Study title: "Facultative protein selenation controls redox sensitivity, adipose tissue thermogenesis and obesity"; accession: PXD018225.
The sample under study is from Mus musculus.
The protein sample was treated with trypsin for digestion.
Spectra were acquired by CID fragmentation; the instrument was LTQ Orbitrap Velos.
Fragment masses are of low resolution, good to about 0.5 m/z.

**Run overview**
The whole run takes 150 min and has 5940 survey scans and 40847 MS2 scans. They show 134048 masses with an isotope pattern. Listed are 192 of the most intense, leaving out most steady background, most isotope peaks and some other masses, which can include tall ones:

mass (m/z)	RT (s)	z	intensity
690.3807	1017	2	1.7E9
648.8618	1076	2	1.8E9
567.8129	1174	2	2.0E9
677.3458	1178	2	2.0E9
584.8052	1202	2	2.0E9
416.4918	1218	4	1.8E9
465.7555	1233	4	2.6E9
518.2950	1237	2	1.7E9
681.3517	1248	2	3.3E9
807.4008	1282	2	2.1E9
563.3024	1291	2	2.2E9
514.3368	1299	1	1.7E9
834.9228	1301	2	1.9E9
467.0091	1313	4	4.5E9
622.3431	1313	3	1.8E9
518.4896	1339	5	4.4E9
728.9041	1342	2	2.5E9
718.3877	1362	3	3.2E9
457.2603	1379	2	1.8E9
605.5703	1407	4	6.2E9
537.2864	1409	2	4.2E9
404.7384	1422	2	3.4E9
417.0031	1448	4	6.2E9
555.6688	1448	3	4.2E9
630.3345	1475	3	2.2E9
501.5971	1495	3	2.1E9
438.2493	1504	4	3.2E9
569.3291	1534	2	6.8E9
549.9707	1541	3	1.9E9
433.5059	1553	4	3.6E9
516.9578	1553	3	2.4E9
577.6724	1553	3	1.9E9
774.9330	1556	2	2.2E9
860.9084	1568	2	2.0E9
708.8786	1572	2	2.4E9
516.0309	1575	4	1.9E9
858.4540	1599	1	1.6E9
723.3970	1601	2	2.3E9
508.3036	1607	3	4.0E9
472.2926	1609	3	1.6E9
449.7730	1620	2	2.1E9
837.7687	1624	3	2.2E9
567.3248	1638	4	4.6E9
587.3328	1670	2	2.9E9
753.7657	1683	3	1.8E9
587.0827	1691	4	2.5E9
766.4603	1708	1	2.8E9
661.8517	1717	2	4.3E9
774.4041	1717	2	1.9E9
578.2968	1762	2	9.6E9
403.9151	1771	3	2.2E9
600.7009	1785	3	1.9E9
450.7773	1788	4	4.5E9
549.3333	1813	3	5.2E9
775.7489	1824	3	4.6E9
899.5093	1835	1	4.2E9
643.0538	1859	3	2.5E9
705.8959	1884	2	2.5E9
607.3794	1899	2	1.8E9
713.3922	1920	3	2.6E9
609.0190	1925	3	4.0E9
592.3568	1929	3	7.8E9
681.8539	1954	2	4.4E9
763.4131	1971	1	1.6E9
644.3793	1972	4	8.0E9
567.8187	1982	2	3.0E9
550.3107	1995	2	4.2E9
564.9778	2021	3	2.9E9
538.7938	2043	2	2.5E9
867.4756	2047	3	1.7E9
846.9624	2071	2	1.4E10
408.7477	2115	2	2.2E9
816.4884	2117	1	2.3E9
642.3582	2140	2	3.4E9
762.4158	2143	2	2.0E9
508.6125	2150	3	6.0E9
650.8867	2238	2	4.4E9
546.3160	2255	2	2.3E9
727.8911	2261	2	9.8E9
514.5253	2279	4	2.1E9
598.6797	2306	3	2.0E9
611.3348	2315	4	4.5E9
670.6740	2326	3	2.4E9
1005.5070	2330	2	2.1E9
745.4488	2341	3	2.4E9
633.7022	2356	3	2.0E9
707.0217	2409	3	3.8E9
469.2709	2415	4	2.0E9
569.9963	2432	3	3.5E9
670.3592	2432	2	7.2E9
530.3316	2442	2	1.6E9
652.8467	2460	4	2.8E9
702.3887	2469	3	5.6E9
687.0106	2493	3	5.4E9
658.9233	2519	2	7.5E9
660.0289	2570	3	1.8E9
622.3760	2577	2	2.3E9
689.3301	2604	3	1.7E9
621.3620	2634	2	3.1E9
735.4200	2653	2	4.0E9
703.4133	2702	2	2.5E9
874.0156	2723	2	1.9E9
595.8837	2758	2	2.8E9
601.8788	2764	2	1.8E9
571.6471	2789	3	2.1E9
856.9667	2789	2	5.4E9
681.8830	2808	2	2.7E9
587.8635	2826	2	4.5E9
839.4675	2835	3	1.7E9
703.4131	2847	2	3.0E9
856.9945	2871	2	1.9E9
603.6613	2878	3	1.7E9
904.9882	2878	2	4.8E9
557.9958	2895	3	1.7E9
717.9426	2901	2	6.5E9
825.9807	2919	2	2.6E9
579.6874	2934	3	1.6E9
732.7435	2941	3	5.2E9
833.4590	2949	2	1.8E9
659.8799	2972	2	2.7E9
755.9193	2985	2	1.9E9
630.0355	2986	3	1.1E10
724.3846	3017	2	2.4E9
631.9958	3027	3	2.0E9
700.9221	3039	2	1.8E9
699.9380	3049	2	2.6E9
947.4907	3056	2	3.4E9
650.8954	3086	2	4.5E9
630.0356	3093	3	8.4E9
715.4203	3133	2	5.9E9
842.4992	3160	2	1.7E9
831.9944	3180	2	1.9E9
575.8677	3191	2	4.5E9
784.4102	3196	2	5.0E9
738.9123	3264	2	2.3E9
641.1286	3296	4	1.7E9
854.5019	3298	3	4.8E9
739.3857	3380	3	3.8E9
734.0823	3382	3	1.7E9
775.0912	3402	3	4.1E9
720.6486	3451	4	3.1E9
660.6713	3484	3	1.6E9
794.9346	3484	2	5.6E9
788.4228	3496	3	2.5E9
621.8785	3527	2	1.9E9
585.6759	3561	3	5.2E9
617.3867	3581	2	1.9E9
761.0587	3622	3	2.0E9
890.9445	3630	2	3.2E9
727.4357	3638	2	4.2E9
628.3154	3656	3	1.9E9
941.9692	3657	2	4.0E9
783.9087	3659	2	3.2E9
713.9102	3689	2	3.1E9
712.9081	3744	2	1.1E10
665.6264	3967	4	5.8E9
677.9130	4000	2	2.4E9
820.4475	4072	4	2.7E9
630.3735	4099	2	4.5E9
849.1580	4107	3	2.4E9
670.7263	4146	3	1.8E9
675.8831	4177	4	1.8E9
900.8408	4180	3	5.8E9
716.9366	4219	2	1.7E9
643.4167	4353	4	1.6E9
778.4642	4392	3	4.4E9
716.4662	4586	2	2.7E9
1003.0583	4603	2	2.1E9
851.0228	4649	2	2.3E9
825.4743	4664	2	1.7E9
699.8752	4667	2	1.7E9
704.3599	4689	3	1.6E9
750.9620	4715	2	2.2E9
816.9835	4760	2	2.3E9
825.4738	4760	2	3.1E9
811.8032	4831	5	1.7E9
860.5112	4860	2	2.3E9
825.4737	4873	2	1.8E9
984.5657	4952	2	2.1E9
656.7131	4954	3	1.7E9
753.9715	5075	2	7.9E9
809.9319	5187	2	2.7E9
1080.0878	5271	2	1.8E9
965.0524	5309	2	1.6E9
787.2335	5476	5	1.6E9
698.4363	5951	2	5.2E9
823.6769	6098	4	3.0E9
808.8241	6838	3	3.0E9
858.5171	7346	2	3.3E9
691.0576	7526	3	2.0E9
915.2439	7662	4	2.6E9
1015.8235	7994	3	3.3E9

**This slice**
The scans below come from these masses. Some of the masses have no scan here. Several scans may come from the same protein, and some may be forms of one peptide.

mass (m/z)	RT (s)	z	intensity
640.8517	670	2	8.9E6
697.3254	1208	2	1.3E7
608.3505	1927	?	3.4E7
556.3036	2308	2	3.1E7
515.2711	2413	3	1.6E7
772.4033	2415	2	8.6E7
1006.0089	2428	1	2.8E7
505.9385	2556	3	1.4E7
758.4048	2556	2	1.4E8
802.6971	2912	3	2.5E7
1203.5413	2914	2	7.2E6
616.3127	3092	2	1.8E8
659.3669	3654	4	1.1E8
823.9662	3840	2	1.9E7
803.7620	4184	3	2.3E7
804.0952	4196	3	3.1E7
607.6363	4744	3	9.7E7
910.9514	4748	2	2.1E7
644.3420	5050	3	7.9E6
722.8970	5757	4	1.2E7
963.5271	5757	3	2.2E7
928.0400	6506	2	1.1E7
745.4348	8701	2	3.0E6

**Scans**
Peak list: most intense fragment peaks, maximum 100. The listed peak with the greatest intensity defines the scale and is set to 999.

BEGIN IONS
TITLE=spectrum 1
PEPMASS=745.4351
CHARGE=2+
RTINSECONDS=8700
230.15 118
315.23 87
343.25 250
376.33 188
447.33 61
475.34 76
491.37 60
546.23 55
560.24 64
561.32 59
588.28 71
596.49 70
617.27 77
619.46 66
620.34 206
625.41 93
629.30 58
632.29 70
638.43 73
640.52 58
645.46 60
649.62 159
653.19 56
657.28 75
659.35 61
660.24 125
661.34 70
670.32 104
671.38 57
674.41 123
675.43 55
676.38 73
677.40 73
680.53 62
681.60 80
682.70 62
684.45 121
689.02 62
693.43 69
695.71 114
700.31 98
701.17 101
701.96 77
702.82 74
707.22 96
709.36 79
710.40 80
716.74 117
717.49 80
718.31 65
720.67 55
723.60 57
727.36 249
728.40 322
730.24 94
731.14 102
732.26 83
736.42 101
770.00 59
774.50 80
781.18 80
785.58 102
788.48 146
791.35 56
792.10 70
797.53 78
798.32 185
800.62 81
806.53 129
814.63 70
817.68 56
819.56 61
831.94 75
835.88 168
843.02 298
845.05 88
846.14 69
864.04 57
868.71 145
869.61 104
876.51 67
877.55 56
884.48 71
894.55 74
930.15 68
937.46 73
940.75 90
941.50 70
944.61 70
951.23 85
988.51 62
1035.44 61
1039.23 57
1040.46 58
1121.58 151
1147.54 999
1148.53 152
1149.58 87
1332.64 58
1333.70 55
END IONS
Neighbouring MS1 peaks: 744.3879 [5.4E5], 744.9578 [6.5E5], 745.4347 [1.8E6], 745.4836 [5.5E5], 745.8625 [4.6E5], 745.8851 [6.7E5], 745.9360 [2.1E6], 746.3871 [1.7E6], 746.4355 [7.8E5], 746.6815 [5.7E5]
Ion assignments:
y3	475.34
y4	546.23
y5	693.43
y6	806.53
y7	937.46
y9	1147.54
b1	343.25
b4	684.45
b5	797.53
b6	944.61
y5-NH3	676.38
a1	315.23
prec-H2O²⁺	736.42
y9+i	1148.53
Peptide call: (tmt)-LPLMIFANWR
Match confidence: high, 99%

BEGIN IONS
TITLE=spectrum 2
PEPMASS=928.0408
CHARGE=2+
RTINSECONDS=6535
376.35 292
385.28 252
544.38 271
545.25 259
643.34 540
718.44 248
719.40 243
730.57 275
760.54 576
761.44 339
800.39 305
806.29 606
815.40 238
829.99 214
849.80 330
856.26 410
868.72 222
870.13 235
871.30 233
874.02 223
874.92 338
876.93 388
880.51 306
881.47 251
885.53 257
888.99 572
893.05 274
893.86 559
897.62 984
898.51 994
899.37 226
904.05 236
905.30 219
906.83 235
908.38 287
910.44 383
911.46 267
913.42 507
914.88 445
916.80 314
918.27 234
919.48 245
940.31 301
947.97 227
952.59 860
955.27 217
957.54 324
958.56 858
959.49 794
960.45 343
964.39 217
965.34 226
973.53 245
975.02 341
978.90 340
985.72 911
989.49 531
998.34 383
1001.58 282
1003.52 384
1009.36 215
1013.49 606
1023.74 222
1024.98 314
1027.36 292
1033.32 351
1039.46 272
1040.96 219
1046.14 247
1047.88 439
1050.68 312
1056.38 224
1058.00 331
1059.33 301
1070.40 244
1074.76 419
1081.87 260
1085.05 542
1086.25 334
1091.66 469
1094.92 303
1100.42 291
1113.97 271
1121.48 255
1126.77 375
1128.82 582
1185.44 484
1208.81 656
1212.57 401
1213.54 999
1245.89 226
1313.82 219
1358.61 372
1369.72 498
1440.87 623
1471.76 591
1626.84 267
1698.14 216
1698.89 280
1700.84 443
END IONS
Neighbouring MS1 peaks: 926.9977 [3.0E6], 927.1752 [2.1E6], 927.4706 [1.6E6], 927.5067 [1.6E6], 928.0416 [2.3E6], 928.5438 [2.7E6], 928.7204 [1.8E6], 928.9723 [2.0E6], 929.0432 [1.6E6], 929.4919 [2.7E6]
Ion assignments:
y3	385.28
y8	897.62
y11	1212.57
b3	544.38
b4	643.34
b5	730.57
b7	958.56
a6	815.40
Peptide call: (tmt)-WAGVSLDQSALLPLR
Match confidence: fairly high, 90%

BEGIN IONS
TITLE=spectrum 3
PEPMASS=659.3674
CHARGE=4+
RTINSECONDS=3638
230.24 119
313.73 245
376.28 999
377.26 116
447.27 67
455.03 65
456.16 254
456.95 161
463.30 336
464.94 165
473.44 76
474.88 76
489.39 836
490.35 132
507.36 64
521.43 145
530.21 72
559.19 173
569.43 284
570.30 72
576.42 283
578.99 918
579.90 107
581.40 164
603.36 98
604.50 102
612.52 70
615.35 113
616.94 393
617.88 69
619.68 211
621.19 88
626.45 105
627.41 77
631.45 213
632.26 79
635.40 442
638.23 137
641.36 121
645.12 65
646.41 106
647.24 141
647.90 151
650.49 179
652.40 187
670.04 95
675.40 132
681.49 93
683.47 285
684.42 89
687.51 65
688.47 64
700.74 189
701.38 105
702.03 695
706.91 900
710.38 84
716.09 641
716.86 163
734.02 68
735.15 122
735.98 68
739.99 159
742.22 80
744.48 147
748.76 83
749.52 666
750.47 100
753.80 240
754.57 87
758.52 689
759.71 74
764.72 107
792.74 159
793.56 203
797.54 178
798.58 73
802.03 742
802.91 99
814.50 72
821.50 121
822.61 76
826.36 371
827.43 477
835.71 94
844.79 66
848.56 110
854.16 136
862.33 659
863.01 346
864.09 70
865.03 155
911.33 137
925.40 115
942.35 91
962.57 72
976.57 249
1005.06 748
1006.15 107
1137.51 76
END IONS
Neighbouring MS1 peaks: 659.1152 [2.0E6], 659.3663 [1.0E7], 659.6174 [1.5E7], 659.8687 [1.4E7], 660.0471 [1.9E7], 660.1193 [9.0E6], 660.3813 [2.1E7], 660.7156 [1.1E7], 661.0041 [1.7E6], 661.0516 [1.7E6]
Ion assignments:
y1	376.28
y2	489.39
y3	626.45
y7²⁺	569.43
y9²⁺	739.99
b3	814.50
b4²⁺	464.94
b6²⁺	578.99
b7²⁺	635.40
b8²⁺	749.52
b10²⁺	862.33
b11²⁺	976.57
b12²⁺	1005.06
b13³⁺	716.09
y4 or y8²⁺	683.47
y10²⁺ or b3-NH3	797.54
y5 or y12²⁺	911.33
y1+i	377.26
y2+i	490.35
Peptide call: (tmt)-IK(tmt)NNIDIC(nem)PEC(nem)GHLK(tmt)
Match confidence: high, 99%

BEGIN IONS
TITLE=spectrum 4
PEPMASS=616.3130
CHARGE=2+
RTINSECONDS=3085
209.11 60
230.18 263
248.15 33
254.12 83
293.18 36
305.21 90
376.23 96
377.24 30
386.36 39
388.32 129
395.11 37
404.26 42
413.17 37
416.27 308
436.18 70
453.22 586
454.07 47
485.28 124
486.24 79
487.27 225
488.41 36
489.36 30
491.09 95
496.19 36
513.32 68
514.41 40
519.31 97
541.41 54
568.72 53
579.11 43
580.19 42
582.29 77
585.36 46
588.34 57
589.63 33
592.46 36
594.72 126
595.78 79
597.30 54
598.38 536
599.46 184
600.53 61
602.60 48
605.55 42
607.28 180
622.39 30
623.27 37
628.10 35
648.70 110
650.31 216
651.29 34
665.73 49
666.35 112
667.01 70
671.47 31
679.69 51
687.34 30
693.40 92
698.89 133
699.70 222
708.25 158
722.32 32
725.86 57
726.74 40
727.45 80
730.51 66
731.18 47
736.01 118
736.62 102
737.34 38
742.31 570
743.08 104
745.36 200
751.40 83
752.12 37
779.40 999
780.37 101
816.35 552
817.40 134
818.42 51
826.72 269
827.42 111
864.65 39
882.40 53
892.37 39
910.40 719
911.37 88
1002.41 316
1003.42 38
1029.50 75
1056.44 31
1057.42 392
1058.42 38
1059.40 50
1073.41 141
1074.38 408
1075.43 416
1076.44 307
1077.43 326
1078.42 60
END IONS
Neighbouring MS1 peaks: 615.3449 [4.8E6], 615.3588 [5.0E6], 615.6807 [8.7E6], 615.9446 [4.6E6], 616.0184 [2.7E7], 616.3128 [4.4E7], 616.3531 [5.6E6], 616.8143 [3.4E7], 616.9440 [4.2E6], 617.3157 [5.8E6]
Ion assignments:
y3	453.22
y4	582.29
y5	745.36
y6	816.35
b1	416.27
b2	487.27
b3	650.31
b4	779.40
b5	910.40
b6	1057.42
y2-NH3	305.21
y3-NH3	436.18
b5-H2O	892.37
a1	388.32
a3	622.39
a4	751.40
a5	882.40
a6	1029.50
prec-H2O²⁺	607.28
y3+i	454.07
b2+i	488.41
b3+i	651.29
b4+i	780.37
y6+i	817.40
b5+i	911.37
b6+i	1058.42
Peptide call: (tmt)-WAYEMFR
Match confidence: high, 99%

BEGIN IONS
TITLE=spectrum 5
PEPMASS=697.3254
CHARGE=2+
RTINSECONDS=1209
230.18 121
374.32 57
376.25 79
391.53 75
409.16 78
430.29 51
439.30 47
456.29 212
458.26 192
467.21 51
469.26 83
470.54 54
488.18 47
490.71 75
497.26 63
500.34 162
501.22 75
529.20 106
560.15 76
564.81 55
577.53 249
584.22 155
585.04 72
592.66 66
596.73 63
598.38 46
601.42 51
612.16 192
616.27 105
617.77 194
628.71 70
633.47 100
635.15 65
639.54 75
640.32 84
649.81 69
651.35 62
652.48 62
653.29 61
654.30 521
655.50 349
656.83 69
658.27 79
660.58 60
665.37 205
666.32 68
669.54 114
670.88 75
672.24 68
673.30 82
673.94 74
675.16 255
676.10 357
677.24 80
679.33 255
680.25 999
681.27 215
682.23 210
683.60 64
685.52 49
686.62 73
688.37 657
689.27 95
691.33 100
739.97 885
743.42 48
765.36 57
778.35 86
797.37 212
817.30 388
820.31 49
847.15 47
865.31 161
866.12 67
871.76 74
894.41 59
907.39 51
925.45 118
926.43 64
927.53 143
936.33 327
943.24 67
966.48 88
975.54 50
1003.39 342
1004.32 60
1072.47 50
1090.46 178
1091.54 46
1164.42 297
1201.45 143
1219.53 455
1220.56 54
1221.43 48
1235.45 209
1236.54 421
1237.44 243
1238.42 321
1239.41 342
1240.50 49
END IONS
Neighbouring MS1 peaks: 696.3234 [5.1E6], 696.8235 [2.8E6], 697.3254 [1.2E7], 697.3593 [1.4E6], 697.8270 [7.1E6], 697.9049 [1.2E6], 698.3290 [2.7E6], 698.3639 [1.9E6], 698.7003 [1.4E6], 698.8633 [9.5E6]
Ion assignments:
y5	691.33
y6	778.35
y7	865.31
y8	936.33
b1	458.26
b2	529.20
b3	616.27
b5	817.30
b6	1003.39
b7	1090.46
b8	1219.53
y4-NH3	560.15
y5-H2O	673.30
b3-H2O	598.38
b7-H2O	1072.47
b8-H2O	1201.45
prec-H2O²⁺	688.37
y7+i	866.12
b6+i	1004.32
b7+i	1091.54
b8+i	1220.56
Peptide call: (tmt)-C(nem)ASSNWSER
Match confidence: high, 99%

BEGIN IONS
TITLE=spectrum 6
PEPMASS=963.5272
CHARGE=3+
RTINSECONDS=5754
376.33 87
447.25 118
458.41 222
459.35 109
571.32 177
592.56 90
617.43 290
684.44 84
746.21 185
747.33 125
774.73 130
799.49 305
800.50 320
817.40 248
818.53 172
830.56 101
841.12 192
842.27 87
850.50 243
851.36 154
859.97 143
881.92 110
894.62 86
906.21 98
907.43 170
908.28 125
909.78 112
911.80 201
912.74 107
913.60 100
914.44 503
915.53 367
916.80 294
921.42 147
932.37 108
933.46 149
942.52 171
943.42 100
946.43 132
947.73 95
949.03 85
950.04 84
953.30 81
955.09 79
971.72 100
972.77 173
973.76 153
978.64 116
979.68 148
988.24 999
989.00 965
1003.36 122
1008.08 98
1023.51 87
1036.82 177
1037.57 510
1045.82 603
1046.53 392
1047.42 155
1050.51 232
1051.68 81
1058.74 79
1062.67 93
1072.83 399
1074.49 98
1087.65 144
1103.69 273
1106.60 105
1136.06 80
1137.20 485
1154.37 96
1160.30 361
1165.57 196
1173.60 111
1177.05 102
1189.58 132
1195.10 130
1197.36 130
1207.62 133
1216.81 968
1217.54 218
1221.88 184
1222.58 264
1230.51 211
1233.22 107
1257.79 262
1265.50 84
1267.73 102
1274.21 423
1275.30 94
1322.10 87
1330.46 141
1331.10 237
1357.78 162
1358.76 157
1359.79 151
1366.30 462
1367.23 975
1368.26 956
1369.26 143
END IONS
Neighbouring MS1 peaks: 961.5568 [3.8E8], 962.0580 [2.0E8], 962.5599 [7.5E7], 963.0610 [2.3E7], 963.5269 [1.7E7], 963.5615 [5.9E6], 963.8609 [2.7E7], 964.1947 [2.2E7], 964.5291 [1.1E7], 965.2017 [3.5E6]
Ion assignments:
y1	376.33
y2	447.25
y4	617.43
y6	817.40
y7	946.43
y9	1189.58
y11²⁺	830.56
y13²⁺	988.24
y14²⁺	1045.82
b2	458.41
b3	571.32
b4	684.44
b5	799.49
b6	914.44
b10²⁺	850.50
b11²⁺	907.43
b17²⁺	1221.88
y8-NH3	1058.74
b6+i	915.53
Peptide call: (tmt)-IDLLDDSC(nem)IK(tmt)NEEAEGLAK(tmt)
Match confidence: high, 99%

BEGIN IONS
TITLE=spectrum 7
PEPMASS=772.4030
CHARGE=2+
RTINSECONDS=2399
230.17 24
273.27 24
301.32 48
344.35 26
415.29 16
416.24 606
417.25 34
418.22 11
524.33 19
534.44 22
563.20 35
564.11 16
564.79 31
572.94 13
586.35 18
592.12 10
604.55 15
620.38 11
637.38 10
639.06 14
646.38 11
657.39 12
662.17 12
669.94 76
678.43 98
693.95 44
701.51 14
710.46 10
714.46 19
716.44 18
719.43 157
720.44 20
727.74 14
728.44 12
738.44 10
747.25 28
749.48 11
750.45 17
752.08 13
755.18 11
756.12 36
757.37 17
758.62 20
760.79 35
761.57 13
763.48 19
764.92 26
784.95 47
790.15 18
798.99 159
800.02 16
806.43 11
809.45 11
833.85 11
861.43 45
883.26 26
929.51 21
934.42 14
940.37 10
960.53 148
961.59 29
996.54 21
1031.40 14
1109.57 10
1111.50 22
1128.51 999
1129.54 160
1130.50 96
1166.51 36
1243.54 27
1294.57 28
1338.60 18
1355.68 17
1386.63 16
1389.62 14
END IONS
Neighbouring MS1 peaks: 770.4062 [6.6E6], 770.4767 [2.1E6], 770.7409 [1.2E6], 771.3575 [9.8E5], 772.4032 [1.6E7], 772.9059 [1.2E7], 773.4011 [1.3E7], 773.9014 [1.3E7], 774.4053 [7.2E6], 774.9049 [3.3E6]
Ion assignments:
y10	1128.51
y10²⁺	564.79
y11	1243.54
b1	301.32
b2	416.24
y10-NH3	1111.50
a1	273.27
b2+i	417.25
y10+i	1129.54
Peptide call: (tmt)-ADPPQAMNALMR
Match confidence: high, 99%

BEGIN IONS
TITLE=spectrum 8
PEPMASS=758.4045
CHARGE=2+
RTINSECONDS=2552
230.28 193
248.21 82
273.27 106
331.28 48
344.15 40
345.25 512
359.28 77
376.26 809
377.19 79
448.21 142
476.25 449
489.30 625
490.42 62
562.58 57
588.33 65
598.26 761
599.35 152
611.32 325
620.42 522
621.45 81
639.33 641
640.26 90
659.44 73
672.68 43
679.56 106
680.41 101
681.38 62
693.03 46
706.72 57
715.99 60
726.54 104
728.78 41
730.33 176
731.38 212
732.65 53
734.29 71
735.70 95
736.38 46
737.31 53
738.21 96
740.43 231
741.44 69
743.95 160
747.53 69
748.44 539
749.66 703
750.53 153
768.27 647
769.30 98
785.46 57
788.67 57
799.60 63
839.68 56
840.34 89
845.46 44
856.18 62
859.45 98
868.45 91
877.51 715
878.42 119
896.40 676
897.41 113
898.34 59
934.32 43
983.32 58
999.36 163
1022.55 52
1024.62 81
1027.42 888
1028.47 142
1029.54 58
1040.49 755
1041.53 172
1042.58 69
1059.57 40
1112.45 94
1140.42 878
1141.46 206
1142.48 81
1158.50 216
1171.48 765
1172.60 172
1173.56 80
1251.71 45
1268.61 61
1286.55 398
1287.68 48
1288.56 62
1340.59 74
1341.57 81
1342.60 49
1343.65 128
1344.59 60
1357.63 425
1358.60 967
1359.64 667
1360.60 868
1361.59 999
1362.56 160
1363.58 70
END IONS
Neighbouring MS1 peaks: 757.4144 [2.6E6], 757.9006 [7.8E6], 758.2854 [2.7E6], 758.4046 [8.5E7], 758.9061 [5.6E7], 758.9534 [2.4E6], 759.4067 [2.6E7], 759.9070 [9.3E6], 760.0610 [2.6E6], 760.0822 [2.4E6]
Ion assignments:
y1	376.26
y2	489.30
y3	620.42
y4	748.44
y5	877.51
y6	1040.49
y7	1171.48
b1	345.25
b2	476.25
b3	639.33
b4	768.27
b5	896.40
b6	1027.42
b7	1140.42
y1-NH3	359.28
y4-NH3	731.38
y5-H2O	859.45
y6-H2O	1022.55
a2	448.21
a3	611.32
prec-H2O²⁺	749.66
y1+i	377.19
y2+i	490.42
y3+i	621.45
b3+i	640.26
b4+i	769.30
b5+i	897.41
b6+i	1028.47
y6+i	1041.53
b7+i	1141.46
y7+i	1172.60
Peptide call: (tmt)-DMYEQMLK(tmt)
Match confidence: high, 99%

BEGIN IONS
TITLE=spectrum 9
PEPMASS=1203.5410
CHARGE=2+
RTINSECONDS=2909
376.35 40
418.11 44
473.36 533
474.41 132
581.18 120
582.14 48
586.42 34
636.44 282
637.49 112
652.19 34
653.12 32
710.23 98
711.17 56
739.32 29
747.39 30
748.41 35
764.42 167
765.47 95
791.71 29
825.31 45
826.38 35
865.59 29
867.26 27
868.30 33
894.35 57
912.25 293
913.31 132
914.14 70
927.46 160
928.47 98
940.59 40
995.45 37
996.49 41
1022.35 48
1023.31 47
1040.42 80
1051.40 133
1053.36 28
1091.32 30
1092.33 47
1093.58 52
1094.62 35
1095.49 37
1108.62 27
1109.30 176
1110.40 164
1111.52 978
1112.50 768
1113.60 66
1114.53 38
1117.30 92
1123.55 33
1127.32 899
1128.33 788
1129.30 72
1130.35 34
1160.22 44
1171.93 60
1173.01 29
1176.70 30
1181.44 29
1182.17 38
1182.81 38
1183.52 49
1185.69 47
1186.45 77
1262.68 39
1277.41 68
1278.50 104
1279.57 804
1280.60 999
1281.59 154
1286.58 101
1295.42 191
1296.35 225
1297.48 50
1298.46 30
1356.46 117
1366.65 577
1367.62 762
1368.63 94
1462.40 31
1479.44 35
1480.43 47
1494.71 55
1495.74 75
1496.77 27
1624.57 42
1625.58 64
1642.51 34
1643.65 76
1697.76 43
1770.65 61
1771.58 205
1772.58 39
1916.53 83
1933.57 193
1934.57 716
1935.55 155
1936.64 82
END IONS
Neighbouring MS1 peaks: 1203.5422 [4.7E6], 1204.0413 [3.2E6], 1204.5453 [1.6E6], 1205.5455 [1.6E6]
Ion assignments:
y1	376.35
y2	473.36
y3	636.44
y4	764.42
y5	927.46
y7	1111.52
y9	1279.57
y10	1366.65
y11	1494.71
y17²⁺	1117.30
b3	418.11
b4	581.18
b5	710.23
b6	825.31
b7	912.25
b8	1040.42
b9	1127.32
b11	1295.42
b13	1479.44
b14	1642.51
b15	1770.65
b16	1933.57
y4-NH3	747.39
y6-H2O	996.49
y7-H2O	1093.58
y9-NH3	1262.68
b7-H2O	894.35
b8-H2O	1022.35
b9-H2O	1109.30
b11-H2O	1277.41
b11-NH3	1278.50
b13-NH3	1462.40
b14-H2O	1624.57
b14-NH3	1625.58
y2+i	474.41
b4+i	582.14
y3+i	637.49
b5+i	711.17
y4+i	765.47
b7+i	913.31
y5+i	928.47
y7+i	1112.50
b9+i	1128.33
Peptide call: (ac)-MDEYEDSQSPAPSYQYPK(tmt)
Match confidence: high, 99%

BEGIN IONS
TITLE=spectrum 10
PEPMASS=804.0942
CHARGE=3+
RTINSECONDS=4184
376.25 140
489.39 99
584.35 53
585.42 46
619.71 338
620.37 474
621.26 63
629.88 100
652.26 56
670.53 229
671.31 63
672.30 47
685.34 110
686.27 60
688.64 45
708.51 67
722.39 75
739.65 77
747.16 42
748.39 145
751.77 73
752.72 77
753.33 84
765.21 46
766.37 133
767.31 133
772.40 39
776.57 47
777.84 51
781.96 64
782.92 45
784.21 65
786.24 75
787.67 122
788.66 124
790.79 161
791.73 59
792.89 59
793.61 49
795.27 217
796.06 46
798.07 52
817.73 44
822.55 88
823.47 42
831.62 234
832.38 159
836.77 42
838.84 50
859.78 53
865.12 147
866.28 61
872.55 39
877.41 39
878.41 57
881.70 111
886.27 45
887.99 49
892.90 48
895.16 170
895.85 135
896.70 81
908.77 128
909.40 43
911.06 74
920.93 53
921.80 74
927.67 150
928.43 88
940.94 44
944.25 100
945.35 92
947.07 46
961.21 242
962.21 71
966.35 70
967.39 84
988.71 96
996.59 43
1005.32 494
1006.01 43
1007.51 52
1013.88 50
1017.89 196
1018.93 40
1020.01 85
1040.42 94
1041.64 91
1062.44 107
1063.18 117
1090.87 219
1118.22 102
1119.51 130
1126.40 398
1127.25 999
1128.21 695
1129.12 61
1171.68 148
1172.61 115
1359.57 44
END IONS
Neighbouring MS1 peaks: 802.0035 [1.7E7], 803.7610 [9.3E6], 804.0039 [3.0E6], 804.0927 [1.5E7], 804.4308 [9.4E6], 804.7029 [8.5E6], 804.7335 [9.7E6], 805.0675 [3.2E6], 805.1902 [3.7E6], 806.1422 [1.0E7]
Ion assignments:
y1	376.25
y2	489.39
y3	620.37
y5	877.41
y6	1040.42
y7	1171.68
y10²⁺	887.99
y13²⁺	988.71
y14²⁺	1062.44
b6	766.37
b8²⁺	619.71
b9²⁺	685.34
b10²⁺	767.31
b11²⁺	831.62
b12²⁺	895.85
b13²⁺	961.21
b14²⁺	1017.89
y4 or b6-H2O	748.39
y9²⁺ or b11-H2O²⁺	822.55
y3+i	621.26
y7+i	1172.61
Peptide call: (tmt)-GFSGGMK(tmt)DMYEQMLK(tmt) isolated at M+1
Match confidence: high, 99%

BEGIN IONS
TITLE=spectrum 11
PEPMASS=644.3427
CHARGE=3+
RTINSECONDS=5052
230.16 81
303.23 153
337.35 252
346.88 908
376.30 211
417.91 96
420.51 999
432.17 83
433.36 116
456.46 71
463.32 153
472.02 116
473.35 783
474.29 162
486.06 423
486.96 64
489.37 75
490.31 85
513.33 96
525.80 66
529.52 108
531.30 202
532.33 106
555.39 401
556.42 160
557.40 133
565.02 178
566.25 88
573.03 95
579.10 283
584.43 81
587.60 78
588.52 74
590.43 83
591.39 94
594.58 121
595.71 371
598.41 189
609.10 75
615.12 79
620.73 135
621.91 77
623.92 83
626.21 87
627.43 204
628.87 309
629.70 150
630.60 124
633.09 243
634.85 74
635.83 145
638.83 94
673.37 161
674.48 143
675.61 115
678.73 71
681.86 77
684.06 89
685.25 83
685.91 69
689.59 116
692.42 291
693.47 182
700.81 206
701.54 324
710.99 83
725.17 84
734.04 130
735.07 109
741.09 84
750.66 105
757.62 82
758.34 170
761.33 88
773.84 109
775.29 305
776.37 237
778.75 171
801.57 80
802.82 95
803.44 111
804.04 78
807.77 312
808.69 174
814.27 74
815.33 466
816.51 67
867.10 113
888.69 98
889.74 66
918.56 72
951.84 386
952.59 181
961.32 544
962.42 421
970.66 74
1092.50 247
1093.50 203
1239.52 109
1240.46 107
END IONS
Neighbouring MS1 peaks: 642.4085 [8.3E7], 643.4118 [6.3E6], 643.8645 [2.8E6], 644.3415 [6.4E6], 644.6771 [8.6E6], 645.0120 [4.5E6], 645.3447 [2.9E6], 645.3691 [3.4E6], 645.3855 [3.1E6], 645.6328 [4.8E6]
Ion assignments:
y2	303.23
y3	432.17
y4	531.30
y6	775.29
y7	961.32
y8	1092.50
y9	1239.52
y9²⁺	620.73
b2	456.46
b3	555.39
b4	692.42
b4²⁺	346.88
b5²⁺	420.51
b6	970.66
b6²⁺	486.06
b7²⁺	579.10
b9²⁺	700.81
b10²⁺	750.66
b11²⁺	815.33
y6-NH3	758.34
b6-H2O	952.59
b3+i	556.42
y7+i	962.42
y8+i	1093.50
Peptide call: (tmt)-IIVHFMWEDVEQR
Match confidence: high, 99%

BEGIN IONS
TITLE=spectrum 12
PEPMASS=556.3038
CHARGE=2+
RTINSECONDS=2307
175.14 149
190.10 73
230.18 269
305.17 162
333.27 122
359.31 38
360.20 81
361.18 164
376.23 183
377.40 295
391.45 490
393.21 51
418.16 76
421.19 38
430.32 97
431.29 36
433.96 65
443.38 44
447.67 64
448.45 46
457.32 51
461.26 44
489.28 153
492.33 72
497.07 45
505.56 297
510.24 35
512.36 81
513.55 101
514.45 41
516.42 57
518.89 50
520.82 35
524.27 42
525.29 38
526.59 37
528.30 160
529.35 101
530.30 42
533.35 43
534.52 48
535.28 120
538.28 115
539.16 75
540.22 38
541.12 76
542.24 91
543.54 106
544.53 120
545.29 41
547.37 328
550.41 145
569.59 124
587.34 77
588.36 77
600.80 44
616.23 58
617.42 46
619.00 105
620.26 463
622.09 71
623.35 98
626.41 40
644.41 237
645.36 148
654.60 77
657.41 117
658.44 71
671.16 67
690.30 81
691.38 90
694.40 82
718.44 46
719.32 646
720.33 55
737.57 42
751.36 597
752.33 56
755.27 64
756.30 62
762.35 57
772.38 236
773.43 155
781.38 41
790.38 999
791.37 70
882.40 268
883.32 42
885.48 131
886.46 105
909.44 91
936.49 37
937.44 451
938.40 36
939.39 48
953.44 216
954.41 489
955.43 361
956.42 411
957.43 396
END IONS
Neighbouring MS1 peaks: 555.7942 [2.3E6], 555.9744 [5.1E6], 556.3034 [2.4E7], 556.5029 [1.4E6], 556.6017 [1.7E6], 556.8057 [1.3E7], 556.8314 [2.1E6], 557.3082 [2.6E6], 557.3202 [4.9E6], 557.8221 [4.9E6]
Ion assignments:
y1	175.14
y3	393.21
y4	492.33
y5	623.35
y6	694.40
y7	751.36
b1	361.18
b2	418.16
b3	489.28
b4	620.26
b5	719.32
b6	790.38
b7	937.44
y2-NH3	305.17
b6-H2O	772.38
a1	333.27
a3	461.26
a5	691.38
a6	762.35
a7	909.44
y7²⁺ or y3-NH3	376.23
prec-H2O²⁺	547.37
b5+i	720.33
y7+i	752.33
b6+i	791.37
b7+i	938.40
Peptide call: (tmt)-MGAMVAFR
Match confidence: high, 99%

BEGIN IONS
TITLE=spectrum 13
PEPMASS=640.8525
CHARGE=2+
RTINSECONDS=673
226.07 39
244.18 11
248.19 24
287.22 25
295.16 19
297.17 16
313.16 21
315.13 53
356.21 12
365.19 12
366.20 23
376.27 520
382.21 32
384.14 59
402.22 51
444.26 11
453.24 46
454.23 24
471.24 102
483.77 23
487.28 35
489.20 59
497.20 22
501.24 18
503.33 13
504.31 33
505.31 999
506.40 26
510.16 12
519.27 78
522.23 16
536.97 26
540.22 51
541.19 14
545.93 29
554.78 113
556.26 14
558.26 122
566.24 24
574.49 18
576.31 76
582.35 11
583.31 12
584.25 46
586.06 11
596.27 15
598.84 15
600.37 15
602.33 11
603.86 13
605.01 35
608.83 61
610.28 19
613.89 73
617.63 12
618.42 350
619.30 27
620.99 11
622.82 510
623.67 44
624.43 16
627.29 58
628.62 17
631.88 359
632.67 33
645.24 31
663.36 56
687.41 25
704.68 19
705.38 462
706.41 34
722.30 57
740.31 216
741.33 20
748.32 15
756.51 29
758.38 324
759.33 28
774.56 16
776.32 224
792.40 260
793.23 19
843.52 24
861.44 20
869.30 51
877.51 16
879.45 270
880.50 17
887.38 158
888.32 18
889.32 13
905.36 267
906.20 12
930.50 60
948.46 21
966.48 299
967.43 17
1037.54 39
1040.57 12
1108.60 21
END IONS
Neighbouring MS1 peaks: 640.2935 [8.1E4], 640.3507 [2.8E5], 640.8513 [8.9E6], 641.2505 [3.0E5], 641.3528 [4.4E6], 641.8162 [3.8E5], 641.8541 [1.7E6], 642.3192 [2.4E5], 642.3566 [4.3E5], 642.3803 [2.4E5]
Ion assignments: nothing assigned
Peptide call: not identified

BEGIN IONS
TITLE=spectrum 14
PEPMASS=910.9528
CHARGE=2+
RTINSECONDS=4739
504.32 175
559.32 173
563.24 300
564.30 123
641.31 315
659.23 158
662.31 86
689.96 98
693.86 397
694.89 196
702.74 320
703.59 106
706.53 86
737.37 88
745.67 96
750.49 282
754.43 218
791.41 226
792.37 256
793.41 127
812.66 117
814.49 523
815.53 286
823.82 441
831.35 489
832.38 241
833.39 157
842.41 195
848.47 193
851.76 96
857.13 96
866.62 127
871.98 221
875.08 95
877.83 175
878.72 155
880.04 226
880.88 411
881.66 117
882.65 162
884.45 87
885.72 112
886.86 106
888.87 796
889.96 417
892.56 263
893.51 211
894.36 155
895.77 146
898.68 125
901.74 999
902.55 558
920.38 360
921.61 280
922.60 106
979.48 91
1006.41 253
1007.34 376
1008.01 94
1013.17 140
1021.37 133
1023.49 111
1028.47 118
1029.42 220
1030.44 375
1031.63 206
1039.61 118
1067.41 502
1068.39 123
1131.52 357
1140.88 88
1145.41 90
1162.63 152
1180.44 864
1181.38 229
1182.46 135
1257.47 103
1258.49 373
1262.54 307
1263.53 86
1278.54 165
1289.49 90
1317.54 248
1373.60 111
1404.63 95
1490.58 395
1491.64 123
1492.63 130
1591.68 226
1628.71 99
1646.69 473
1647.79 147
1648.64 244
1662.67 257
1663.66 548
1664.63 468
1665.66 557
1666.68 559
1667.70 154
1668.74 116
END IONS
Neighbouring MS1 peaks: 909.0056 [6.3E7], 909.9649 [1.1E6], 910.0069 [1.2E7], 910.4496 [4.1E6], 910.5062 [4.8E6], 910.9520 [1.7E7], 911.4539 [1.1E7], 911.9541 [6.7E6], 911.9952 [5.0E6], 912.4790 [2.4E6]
Ion assignments:
y4	504.32
y5	641.31
y6	754.43
y8	1030.44
y9	1131.52
y10	1262.54
y11	1490.58
b2	559.32
b4	791.41
b5	920.38
b6	1067.41
b7	1180.44
b8	1317.54
b9	1404.63
b9²⁺	702.74
b11	1646.69
b11²⁺	823.82
y7-NH3	884.45
b11-H2O	1628.71
a3	662.31
prec-H2O²⁺	901.74
y8+i	1031.63
b6+i	1068.39
b7+i	1181.38
y10+i	1263.53
y11+i	1491.64
b11+i	1647.79
Peptide call: (tmt)-TC(nem)MTEFLHSLER
Match confidence: high, 99%

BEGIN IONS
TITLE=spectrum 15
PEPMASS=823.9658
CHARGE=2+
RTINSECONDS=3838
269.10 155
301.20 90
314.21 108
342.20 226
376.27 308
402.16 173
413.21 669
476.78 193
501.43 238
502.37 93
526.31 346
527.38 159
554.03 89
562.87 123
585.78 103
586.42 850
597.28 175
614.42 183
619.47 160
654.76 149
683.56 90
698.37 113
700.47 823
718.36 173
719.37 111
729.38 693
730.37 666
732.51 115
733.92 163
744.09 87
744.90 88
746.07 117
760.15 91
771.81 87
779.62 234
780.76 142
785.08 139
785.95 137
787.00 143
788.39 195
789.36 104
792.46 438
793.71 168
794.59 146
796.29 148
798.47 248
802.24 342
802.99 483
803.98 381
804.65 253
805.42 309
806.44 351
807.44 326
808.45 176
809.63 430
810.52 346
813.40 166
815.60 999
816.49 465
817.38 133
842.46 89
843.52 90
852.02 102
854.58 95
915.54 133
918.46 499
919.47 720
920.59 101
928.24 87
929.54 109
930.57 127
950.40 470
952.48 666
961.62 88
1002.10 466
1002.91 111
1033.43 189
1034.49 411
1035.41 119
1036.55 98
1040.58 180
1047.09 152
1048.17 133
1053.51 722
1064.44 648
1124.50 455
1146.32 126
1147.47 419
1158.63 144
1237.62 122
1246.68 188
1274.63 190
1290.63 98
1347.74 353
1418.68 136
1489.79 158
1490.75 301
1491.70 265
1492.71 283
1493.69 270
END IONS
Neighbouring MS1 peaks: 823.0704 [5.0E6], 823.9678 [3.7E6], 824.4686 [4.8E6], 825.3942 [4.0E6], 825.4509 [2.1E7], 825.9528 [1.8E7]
Ion assignments:
y1	376.27
y3	718.36
y4	805.42
y5	918.46
y6	1033.43
b1	301.20
b2	402.16
b3	501.43
b4	614.42
b5	729.38
b6	842.46
b7	929.54
y3-H2O	700.47
y4-NH3	788.39
a4	586.42
b3+i	502.37
y4-NH3+i	789.36
Peptide call: (tmt)-ATVLDLSC(nem)NK(tmt)
Match confidence: fairly high, 90%

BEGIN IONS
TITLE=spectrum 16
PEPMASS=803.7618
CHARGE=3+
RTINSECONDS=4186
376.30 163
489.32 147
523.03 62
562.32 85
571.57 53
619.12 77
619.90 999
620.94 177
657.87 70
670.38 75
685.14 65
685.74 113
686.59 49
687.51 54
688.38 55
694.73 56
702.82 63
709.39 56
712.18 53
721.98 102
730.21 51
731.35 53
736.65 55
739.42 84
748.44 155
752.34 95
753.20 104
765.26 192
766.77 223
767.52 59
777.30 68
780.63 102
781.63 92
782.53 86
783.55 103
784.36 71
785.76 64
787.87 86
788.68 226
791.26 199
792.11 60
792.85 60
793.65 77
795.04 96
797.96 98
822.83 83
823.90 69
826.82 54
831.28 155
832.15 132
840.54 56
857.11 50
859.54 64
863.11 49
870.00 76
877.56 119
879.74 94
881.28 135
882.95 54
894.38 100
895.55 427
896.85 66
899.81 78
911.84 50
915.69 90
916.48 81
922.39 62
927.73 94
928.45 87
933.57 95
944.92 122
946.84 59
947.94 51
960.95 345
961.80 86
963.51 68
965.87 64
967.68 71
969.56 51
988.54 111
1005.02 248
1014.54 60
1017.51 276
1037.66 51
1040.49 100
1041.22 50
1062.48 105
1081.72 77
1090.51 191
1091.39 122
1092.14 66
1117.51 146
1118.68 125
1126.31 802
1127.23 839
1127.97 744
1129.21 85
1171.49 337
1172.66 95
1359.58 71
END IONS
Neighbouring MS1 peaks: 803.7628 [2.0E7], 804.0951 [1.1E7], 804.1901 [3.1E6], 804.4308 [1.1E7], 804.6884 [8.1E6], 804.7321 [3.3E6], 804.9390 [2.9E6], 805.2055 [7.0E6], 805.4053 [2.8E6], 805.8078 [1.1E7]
Relative to scan 8, the neutral mass is about 893.47 Da heavier. Recurring here: scan 8's y1, y2, y4, y5, y6 and y7.
Ion assignments:
y1	376.30
y2	489.32
y4	748.44
y5	877.56
y6	1040.49
y7	1171.49
y12²⁺	944.92
y13²⁺	988.54
y14²⁺	1062.48
b7²⁺	562.32
b8²⁺	619.90
b9²⁺	685.74
b10²⁺	766.77
b11²⁺	831.28
b12²⁺	895.55
b13²⁺	960.95
b14²⁺	1017.51
y5-H2O	859.54
prec-H2O³⁺	797.96
y7+i	1172.66
Peptide call: (tmt)-GFSGGMK(tmt)DMYEQMLK(tmt)
Match confidence: high, 99%

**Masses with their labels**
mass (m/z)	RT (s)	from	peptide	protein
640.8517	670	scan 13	no label	-
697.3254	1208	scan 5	(tmt)-C(nem)ASSNWSER	Clasp2 (or a close relative)
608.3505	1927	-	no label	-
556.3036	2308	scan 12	(tmt)-MGAMVAFR	Acacb
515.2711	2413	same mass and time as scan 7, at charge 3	(tmt)-ADPPQAMNALMR	Ilf3
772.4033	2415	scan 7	(tmt)-ADPPQAMNALMR	Ilf3
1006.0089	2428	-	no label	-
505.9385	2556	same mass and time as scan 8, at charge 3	(tmt)-DMYEQMLK(tmt)	Acacb
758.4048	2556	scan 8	(tmt)-DMYEQMLK(tmt)	Acacb
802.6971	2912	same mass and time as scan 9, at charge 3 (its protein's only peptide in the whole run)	(ac)-MDEYEDSQSPAPSYQYPK(tmt)	Napepld (rests on one peptide)
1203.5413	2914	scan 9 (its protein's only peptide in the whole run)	(ac)-MDEYEDSQSPAPSYQYPK(tmt)	Napepld (rests on one peptide)
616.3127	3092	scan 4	(tmt)-WAYEMFR	Acacb
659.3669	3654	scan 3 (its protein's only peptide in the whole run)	(tmt)-IK(tmt)NNIDIC(nem)PEC(nem)GHLK(tmt)	Mrpl32 (rests on one peptide)
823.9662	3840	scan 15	(tmt)-ATVLDLSC(nem)NK(tmt)	Lrrc59
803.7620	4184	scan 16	(tmt)-GFSGGMK(tmt)DMYEQMLK(tmt)	Acacb
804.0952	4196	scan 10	(tmt)-GFSGGMK(tmt)DMYEQMLK(tmt) isolated at M+1	Acacb
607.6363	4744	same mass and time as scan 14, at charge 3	(tmt)-TC(nem)MTEFLHSLER	Acacb
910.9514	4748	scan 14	(tmt)-TC(nem)MTEFLHSLER	Acacb
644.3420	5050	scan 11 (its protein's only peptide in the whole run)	(tmt)-IIVHFMWEDVEQR	Uqcc1 (rests on one peptide)
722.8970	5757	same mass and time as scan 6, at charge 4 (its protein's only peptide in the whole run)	(tmt)-IDLLDDSC(nem)IK(tmt)NEEAEGLAK(tmt)	Rab23 (rests on one peptide)
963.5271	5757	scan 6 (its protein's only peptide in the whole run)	(tmt)-IDLLDDSC(nem)IK(tmt)NEEAEGLAK(tmt)	Rab23 (rests on one peptide)
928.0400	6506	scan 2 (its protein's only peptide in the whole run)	(tmt)-WAGVSLDQSALLPLR	Adcy9 (rests on one peptide)
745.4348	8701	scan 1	(tmt)-LPLMIFANWR	Acacb

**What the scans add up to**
- Scans 1, 4, 8, 10, 12, 14 and 16: 6 peptides of Acetyl-CoA carboxylase 2 (Acacb, E9Q4Z2). These scans cover residues 272-278, 779-790, 1356-1363 and 2139-2163 of its 2448 residues.